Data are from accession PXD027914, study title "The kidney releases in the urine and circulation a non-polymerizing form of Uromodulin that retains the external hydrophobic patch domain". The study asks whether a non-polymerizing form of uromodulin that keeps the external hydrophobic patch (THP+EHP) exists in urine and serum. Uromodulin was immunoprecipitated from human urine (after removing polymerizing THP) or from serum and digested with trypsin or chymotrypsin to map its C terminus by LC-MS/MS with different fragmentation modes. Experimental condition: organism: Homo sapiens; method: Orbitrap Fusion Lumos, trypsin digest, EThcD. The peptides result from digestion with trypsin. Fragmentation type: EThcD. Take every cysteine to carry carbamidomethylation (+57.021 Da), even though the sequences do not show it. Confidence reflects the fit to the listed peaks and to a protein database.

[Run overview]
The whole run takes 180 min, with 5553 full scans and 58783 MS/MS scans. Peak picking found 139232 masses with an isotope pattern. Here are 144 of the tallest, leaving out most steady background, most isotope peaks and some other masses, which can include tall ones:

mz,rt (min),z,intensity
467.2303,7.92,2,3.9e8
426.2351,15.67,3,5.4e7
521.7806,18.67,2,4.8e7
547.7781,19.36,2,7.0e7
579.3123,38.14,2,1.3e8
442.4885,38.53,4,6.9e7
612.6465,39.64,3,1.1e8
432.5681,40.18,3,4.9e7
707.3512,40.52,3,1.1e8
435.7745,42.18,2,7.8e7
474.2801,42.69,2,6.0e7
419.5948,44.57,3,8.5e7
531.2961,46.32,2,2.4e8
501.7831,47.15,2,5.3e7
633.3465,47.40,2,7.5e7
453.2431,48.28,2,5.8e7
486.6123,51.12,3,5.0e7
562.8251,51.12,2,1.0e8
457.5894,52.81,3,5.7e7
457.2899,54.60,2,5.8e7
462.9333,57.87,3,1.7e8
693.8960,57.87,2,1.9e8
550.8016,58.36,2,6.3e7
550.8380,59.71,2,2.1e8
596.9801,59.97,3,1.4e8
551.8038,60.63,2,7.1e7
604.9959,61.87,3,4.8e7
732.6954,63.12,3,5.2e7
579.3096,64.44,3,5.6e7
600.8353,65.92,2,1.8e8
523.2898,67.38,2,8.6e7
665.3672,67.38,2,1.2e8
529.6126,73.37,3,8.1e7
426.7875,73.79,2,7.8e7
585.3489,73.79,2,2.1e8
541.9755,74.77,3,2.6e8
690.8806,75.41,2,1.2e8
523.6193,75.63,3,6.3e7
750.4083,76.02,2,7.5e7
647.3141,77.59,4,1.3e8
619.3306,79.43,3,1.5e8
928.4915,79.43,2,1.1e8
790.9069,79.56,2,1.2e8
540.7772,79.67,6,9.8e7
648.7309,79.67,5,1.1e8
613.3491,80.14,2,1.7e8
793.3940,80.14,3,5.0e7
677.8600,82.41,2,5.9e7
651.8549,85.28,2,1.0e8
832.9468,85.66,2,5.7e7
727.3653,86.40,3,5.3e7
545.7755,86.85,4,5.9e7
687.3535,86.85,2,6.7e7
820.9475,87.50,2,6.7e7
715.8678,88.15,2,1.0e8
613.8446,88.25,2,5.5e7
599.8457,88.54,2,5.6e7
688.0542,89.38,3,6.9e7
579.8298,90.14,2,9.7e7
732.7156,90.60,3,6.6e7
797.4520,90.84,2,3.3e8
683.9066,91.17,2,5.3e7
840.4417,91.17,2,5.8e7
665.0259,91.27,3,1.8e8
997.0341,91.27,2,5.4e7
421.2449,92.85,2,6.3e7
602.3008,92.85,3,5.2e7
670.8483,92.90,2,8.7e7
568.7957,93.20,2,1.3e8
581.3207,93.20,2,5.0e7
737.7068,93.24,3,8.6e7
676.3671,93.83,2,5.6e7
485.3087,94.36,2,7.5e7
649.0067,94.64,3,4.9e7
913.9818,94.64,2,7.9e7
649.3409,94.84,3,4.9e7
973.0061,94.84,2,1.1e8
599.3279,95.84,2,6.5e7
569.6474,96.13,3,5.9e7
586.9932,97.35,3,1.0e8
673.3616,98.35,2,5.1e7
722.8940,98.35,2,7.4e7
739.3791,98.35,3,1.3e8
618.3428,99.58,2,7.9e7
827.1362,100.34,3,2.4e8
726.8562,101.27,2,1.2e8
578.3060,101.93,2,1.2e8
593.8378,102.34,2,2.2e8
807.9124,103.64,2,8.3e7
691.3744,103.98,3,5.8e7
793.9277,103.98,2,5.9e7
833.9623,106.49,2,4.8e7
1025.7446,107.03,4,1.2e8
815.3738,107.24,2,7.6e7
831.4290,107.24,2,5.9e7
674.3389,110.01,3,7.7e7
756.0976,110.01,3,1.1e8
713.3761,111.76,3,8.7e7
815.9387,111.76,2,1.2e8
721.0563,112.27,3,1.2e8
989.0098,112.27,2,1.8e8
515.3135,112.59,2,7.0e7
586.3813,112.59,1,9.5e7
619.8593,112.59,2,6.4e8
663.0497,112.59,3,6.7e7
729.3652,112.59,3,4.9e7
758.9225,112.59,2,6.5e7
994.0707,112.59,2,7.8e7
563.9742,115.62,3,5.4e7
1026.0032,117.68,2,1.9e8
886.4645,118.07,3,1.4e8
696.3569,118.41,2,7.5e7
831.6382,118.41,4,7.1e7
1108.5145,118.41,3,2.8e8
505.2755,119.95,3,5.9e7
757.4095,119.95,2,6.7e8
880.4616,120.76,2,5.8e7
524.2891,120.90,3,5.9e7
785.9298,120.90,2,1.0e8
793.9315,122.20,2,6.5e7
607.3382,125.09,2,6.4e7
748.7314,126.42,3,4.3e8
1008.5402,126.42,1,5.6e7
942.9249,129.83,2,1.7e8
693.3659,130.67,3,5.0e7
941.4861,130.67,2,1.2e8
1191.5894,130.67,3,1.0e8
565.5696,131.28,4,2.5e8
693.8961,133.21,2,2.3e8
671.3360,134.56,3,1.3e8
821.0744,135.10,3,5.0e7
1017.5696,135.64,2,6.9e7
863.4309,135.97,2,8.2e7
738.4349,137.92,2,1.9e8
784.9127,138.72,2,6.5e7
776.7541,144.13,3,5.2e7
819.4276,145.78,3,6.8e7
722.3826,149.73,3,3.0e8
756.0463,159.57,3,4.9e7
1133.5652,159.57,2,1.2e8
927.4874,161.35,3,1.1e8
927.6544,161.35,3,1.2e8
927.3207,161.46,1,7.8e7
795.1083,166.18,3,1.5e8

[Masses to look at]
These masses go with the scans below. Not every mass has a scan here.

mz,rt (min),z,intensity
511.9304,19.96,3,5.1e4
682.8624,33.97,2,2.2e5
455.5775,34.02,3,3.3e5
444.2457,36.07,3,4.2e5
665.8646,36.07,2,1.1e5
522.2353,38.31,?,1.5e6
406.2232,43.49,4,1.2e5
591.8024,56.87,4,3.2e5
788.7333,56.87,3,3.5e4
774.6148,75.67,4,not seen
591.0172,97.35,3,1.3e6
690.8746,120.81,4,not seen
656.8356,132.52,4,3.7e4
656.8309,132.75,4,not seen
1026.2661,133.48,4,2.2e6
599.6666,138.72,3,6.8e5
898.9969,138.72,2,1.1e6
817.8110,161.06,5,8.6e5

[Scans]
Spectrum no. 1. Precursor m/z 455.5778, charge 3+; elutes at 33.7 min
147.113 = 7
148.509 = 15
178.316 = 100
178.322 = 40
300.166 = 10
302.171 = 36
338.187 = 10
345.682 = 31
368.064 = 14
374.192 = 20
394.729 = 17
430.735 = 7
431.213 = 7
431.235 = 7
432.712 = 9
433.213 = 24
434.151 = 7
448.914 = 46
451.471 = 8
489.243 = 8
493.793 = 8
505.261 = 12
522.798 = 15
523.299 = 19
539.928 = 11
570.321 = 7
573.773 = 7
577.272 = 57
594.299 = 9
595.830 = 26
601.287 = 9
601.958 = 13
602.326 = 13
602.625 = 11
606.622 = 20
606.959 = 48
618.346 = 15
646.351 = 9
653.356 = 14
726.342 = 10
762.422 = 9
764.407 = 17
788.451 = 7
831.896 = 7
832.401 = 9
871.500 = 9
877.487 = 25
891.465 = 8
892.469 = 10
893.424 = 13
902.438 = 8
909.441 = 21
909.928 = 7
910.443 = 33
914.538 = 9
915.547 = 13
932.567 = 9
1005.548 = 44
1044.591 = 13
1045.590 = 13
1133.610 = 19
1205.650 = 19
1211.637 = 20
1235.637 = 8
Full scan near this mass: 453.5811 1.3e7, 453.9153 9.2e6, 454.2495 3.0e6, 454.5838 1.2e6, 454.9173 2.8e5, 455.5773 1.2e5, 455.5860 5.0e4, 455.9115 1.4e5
Candidate sequences:
  HQPDVIGLQETK, secure
Annotation: 147.113 -> y1, 338.187 -> y6++, 345.682 -> b6++, 374.192 -> b7++, 394.729 -> y7++, 430.735 -> b8++, 431.235 -> b8++ isotope, 489.243 -> z4, 505.261 -> y4, 577.272 -> b5, 594.299 -> c5, 602.326 -> z5, 618.346 -> y5, 764.407 -> c7, 788.451 -> y7, 871.500 -> z8, 877.487 -> c8, 1005.548 -> c9, 1211.637 -> z11, 1235.637 -> c11

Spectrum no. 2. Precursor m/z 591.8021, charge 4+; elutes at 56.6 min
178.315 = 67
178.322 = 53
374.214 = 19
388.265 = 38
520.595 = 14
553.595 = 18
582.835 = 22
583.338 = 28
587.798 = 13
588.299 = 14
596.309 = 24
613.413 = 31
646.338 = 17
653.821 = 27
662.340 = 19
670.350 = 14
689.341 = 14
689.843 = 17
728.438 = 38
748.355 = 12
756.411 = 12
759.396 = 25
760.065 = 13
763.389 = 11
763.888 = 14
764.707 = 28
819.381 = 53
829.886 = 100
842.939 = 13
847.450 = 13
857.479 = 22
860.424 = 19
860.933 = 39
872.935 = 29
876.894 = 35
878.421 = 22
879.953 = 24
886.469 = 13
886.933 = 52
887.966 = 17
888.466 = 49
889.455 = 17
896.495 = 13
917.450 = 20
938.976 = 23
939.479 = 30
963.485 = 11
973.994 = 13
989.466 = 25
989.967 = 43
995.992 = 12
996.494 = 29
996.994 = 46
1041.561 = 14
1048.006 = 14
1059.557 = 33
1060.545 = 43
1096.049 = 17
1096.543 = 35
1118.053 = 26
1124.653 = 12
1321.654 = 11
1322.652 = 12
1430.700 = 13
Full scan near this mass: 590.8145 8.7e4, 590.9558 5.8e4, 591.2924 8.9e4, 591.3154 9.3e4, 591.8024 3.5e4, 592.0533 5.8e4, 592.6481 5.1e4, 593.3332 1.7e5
Candidate sequences:
  RLTKPDEMADFVATQGVDKDK, secure
Annotation: 374.214 -> z3, 388.265 -> c3, 587.798 -> c10++, 588.299 -> c10++ isotope, 596.309 -> z11++, 613.413 -> c5, 646.338 -> z6+H, 653.821 -> z12++, 689.341 -> z13++, 689.843 -> z13++ isotope, 728.438 -> c6, 819.381 -> z15++, 857.479 -> c7, 860.933 -> c15++, 876.894 -> z16++, 938.976 -> c17++, 939.479 -> c17++ isotope, 989.466 -> z18++, 989.967 -> z18++ isotope, 996.494 -> c18++, 996.994 -> c18++ isotope, 1048.006 -> y19++, 1059.557 -> c9, 1096.543 -> z20++, 1118.053 -> c20++, 1321.654 -> c11, 1322.652 -> y12

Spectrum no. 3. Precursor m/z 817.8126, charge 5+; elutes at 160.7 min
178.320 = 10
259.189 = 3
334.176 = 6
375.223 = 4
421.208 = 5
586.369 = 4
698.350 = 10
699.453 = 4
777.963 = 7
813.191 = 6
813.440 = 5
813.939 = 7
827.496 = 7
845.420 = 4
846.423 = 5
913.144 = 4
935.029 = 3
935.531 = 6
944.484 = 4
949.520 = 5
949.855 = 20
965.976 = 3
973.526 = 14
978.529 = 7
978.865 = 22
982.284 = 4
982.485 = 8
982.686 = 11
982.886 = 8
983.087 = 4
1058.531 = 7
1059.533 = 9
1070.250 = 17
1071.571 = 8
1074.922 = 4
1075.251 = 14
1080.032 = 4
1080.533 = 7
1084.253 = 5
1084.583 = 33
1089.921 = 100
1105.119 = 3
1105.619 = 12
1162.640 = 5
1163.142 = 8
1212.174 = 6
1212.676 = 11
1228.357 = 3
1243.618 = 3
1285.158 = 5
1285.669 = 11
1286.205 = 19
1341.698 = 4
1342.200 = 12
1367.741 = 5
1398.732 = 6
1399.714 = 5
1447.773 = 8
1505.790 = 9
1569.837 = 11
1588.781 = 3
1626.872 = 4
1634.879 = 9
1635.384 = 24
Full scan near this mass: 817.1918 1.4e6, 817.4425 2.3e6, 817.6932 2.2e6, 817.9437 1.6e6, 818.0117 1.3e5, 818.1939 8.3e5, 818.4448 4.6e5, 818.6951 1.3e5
Candidate sequences: no peptide assigned

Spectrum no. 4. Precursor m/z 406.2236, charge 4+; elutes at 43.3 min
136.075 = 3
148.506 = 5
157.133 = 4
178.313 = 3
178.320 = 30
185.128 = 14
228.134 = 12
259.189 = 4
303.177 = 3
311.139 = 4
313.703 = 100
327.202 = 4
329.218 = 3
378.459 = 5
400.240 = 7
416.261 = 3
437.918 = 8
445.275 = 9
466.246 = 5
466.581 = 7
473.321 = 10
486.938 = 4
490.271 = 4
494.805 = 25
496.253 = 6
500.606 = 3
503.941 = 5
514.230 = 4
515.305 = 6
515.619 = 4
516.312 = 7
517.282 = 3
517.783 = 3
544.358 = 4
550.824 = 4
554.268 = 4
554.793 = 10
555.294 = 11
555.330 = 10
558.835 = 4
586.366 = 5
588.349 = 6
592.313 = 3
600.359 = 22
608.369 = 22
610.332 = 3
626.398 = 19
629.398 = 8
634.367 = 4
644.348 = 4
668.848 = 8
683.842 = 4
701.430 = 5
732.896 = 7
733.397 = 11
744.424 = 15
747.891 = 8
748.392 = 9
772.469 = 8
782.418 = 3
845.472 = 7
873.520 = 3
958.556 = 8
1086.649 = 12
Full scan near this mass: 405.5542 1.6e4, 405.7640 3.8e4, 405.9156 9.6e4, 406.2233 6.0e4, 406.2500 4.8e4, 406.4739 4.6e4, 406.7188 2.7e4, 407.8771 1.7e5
Candidate sequences:
  YFEGRPVIEEVKR, probable
Annotation: 136.075 -> imm Y, 311.139 -> b2, 437.918 -> y11+++, 486.938 -> y12+++, 490.271 -> c8++, 514.230 -> c4, 515.305 -> z4, 516.312 -> z4+H, 554.793 -> c9++, 555.294 -> c9++ isotope, 555.330 -> z9++, 644.348 -> z5, 668.848 -> c11++, 732.896 -> c12++, 733.397 -> c12++ isotope

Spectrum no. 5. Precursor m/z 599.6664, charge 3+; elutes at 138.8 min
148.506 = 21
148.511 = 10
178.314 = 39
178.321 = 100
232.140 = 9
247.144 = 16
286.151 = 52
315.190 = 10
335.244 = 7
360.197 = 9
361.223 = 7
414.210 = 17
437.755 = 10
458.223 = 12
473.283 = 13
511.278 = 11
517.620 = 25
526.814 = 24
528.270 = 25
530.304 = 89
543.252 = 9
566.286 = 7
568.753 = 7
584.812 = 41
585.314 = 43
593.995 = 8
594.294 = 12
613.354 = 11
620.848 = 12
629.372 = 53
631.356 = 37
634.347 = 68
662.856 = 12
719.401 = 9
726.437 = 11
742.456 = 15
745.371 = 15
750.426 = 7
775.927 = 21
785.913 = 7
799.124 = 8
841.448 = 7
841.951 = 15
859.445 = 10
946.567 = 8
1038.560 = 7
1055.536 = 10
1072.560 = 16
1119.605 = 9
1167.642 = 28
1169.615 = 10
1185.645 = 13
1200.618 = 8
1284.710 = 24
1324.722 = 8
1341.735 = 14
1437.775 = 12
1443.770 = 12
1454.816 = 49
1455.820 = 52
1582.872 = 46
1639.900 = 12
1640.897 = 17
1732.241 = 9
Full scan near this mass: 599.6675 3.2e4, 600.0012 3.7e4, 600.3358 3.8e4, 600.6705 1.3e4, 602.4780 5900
Candidate sequences:
  VFPNVGMPNVLVGLQGR, secure
Annotation: 232.140 -> y2, 247.144 -> b2, 315.190 -> y6++, 360.197 -> y3, 361.223 -> c3, 473.283 -> y4, 517.620 -> y15+++, 526.814 -> y10++, 530.304 -> y5, 593.995 -> p-NH3+++, 613.354 -> z6, 620.848 -> y12++, 629.372 -> y6, 631.356 -> c6, 726.437 -> z7, 742.456 -> y7, 745.371 -> b7, 775.927 -> y15++, 841.448 -> z16++, 859.445 -> c8, 1055.536 -> b10, 1072.560 -> c10, 1167.642 -> z11, 1185.645 -> c11, 1284.710 -> c12, 1341.735 -> c13, 1454.816 -> c14, 1455.820 -> c14 isotope, 1582.872 -> c15, 1639.900 -> c16, 1640.897 -> c16 isotope

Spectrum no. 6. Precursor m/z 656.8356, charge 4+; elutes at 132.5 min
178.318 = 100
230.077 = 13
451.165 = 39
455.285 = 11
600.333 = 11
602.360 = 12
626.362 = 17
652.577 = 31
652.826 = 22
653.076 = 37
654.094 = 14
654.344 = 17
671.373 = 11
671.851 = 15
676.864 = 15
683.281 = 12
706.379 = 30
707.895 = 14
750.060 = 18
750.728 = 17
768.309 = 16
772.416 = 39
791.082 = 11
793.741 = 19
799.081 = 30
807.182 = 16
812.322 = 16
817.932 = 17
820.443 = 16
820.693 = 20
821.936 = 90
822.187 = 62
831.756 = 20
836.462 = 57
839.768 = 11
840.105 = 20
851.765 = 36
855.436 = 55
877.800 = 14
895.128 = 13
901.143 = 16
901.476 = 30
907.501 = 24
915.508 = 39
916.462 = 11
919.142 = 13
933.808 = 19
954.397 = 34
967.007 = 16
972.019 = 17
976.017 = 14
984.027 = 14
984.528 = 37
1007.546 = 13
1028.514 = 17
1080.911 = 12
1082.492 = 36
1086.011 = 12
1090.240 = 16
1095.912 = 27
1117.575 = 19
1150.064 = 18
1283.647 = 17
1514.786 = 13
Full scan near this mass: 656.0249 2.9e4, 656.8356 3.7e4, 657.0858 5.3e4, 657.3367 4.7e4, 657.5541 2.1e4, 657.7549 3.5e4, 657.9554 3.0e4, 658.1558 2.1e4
Candidate sequences:
  DNFMSAEAAKEYGLIDAVIDKRPA, probable
Annotation: 230.077 -> b2, 455.285 -> z4, 626.362 -> z12++, 652.577 -> p-NH3++++, 652.826 -> p-NH3++++ isotope, 653.076 -> p-NH3++++ 2nd isotope, 683.281 -> c6, 706.379 -> y20+++, 707.895 -> z13++, 750.060 -> y21+++, 772.416 -> z14++, 793.741 -> z22+++, 799.081 -> y22+++, 812.322 -> c7, 831.756 -> z23+++, 836.462 -> z15++, 907.501 -> z17++, 915.508 -> y17++, 954.397 -> c9, 972.019 -> z18++, 1007.546 -> z19++, 1028.514 -> c19++, 1082.492 -> c10, 1086.011 -> c20++, 1150.064 -> c21++

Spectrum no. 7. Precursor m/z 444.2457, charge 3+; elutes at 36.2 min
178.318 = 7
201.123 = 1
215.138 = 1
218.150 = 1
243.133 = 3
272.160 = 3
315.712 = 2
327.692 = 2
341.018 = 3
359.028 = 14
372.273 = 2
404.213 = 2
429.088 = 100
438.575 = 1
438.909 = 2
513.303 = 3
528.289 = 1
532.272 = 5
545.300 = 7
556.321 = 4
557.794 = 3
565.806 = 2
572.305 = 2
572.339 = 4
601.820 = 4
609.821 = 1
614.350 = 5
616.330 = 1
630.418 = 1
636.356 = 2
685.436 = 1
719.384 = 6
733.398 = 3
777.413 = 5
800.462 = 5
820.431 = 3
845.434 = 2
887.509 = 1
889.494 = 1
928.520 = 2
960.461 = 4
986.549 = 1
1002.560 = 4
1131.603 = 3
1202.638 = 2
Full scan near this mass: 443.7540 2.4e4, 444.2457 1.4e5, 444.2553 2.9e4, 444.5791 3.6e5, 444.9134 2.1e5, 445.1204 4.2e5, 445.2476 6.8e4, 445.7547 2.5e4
Candidate sequences:
  VTEGQDVVDKIK, probable
Annotation: 201.123 -> b2, 218.150 -> c2, 372.273 -> z3, 404.213 -> c4, 532.272 -> c5, 557.794 -> z10++, 565.806 -> y10++, 616.330 -> y11++, 685.436 -> z6, 800.462 -> z7, 845.434 -> c8, 928.520 -> z8, 960.461 -> c9, 986.549 -> z9+H

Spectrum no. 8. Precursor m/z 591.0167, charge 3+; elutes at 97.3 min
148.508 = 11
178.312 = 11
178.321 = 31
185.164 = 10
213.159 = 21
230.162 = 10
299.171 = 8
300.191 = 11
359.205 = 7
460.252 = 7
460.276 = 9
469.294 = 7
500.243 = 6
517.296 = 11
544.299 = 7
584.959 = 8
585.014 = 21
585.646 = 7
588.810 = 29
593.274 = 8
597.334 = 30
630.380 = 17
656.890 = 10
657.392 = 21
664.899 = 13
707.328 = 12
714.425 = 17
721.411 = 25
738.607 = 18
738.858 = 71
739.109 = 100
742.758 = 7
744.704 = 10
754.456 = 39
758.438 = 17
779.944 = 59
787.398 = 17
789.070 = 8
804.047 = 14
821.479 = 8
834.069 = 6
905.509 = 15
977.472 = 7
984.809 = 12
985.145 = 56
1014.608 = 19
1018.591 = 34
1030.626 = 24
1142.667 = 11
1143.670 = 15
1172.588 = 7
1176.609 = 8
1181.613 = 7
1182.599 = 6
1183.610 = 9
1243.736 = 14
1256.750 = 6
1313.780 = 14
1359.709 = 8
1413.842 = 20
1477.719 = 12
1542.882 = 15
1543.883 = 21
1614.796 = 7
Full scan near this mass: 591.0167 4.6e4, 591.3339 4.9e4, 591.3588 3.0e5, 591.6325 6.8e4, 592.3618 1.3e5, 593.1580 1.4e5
Candidate sequences:
  VITEGLQFIKPGIEVK, secure
Annotation: 185.164 -> a2, 213.159 -> b2, 230.162 -> z2, 299.171 -> int. GLQ, 359.205 -> z3, 460.276 -> c4, 517.296 -> c5, 585.014 -> p-H2O+++, 630.380 -> c6, 656.890 -> z12++, 664.899 -> y12++, 721.411 -> z13++, 754.456 -> z7, 758.438 -> c7, 779.944 -> y14++, 821.479 -> c15++, 905.509 -> c8, 1014.608 -> z9, 1018.591 -> c9, 1030.626 -> y9, 1142.667 -> z10, 1143.670 -> z10+H, 1243.736 -> c11, 1256.750 -> z11+H, 1313.780 -> z12+H, 1413.842 -> c13, 1542.882 -> c14, 1543.883 -> c14 isotope

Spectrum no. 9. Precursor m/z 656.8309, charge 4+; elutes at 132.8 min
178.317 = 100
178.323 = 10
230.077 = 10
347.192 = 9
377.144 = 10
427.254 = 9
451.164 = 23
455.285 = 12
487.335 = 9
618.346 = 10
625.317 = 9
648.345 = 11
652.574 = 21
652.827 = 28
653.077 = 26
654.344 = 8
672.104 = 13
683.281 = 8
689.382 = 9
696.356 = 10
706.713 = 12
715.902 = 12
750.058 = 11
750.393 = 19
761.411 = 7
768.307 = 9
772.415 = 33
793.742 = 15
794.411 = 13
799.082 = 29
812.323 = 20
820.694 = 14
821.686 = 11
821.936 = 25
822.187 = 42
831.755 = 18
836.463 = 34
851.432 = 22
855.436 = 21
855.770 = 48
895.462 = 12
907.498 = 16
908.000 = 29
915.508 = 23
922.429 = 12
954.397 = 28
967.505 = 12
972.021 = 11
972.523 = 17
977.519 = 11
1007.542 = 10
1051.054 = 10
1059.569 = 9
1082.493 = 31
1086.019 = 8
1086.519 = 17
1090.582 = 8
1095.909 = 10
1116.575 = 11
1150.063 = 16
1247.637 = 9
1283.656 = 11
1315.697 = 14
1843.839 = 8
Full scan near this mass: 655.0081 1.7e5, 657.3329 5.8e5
The same precursor as scan 6 and at about the same time. Shared peaks include scan 6's z4, z14++, z15++, z17++, z18++, z19++, z22+++ and z23+++.
Candidate sequences:
  DNFMSAEAAKEYGLIDAVIDKRPA, secure
Annotation: 230.077 -> b2, 377.144 -> b3, 427.254 -> z8++, 455.285 -> z4, 648.345 -> z18+++, 652.574 -> p-NH3++++, 652.827 -> p-NH3++++ isotope, 653.077 -> p-NH3++++ 2nd isotope, 683.281 -> c6, 715.902 -> y13++, 750.058 -> y21+++, 750.393 -> y21+++ isotope, 772.415 -> z14++, 793.742 -> z22+++, 799.082 -> y22+++, 812.323 -> c7, 831.755 -> z23+++, 836.463 -> z15++, 851.432 -> c23+++, 907.498 -> z17++, 908.000 -> z17++ isotope, 915.508 -> y17++, 922.429 -> c17++, 954.397 -> c9, 972.021 -> z18++, 972.523 -> z18++ isotope, 1007.542 -> z19++, 1051.054 -> z20++, 1082.493 -> c10, 1086.019 -> c20++, 1086.519 -> c20++ isotope, 1116.575 -> z21++, 1150.063 -> c21++, 1843.839 -> c17

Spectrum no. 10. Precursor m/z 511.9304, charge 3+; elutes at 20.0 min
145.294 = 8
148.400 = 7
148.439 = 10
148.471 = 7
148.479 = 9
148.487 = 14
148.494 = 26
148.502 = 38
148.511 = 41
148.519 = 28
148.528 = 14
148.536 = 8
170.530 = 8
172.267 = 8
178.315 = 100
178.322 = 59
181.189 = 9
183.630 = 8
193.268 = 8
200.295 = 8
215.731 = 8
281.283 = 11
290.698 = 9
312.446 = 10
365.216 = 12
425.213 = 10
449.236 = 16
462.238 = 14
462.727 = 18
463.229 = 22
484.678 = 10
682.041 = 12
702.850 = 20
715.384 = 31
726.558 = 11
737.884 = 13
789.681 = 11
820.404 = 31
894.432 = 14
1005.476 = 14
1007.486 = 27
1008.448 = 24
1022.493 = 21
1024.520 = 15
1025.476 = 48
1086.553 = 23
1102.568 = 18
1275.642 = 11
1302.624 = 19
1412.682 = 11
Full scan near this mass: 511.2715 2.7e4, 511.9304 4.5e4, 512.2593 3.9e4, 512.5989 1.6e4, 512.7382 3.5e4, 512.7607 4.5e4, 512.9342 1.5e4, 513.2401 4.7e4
Candidate sequences:
  KSESELERLDAEK, uncertain
Annotation: 449.236 -> c4, 702.850 -> c12++, 715.384 -> z6, 820.404 -> c7, 1086.553 -> z9, 1102.568 -> y9, 1275.642 -> c11, 1302.624 -> z11

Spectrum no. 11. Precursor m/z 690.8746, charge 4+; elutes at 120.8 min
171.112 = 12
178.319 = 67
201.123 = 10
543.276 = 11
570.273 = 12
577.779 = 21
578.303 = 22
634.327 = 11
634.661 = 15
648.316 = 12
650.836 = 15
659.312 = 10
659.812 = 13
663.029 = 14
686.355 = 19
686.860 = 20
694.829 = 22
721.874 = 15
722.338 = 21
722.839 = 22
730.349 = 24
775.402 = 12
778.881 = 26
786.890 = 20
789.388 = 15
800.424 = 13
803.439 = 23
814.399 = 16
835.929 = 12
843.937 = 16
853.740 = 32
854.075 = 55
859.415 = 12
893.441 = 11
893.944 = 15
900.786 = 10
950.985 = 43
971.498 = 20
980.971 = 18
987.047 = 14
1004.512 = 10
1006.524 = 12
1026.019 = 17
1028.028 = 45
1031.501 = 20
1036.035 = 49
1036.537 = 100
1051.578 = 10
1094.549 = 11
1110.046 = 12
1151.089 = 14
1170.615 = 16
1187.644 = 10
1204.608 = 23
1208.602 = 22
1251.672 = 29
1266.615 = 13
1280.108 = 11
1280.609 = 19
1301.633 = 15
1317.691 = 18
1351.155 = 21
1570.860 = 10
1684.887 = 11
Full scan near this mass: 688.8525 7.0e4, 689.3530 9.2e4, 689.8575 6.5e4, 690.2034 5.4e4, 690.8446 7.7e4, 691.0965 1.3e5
Candidate sequences:
  VAFDPNQRPVGIPTIPGNLEQLQEK, outside chance
  VAFDPNQRPVGIPTLPGNLEQLQEK, outside chance
The I/L forms fit the peaks equally well.
Annotation for the leading candidate: 171.112 -> b2, 578.303 -> y10++, 789.388 -> c7, 803.439 -> b15++, 987.047 -> z18++, 1170.615 -> b22-NH3++, 1187.644 -> c22++, 1251.672 -> c23++

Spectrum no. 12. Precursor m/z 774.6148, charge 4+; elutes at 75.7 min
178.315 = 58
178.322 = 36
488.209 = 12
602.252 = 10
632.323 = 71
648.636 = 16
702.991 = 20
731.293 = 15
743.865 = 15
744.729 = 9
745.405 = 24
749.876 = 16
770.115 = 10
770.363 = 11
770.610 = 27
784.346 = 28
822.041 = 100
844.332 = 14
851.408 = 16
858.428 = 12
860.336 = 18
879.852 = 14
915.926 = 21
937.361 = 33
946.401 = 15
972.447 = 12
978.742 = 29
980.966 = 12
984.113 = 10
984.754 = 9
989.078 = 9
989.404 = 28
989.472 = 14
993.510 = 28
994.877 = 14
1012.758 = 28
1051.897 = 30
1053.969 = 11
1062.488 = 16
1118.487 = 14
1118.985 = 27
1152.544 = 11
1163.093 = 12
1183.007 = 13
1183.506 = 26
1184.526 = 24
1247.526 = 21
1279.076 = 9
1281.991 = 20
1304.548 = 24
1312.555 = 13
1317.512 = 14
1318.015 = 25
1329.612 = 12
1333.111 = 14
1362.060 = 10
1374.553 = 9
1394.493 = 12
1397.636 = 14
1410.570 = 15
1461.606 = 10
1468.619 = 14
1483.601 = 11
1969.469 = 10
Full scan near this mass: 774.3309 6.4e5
Candidate sequences:
  ANTHVSAHPNAGLPNEFGEYDELPSETAK, probable
Annotation: 488.209 -> int. PNEF, 632.323 -> y6, 648.636 -> b19+++, 702.991 -> b20+++, 745.405 -> y7, 749.876 -> c15++, 770.115 -> p-H2O++++, 770.363 -> p-NH3++++, 770.610 -> p-NH3++++ isotope, 784.346 -> b22+++, 822.041 -> b23+++, 858.428 -> z8, 972.447 -> b19++, 980.966 -> c19++, 989.472 -> y9, 1053.969 -> b20++, 1062.488 -> c20++, 1152.544 -> y10, 1184.526 -> c22++, 1279.076 -> z24++, 1333.111 -> c25++, 1397.636 -> c26++

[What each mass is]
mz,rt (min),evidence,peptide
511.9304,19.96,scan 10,KSESELERLDAEK (only a guess)
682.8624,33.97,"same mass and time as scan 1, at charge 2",HQPDVIGLQETK
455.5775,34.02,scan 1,HQPDVIGLQETK
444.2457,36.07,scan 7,VTEGQDVVDKIK
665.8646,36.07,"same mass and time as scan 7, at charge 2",VTEGQDVVDKIK
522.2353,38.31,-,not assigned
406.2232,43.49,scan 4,YFEGRPVIEEVKR
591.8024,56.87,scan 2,RLTKPDEMADFVATQGVDKDK
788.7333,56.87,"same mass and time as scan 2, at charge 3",RLTKPDEMADFVATQGVDKDK
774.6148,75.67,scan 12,ANTHVSAHPNAGLPNEFGEYDELPSETAK
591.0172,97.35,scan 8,VITEGLQFIKPGIEVK
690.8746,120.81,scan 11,VAFDPNQRPVGIPTIPGNLEQLQEK (only a guess)
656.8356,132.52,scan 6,DNFMSAEAAKEYGLIDAVIDKRPA
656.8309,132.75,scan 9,DNFMSAEAAKEYGLIDAVIDKRPA
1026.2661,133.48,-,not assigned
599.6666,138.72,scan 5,VFPNVGMPNVLVGLQGR
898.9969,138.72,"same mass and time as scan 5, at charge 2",VFPNVGMPNVLVGLQGR
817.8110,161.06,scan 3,not assigned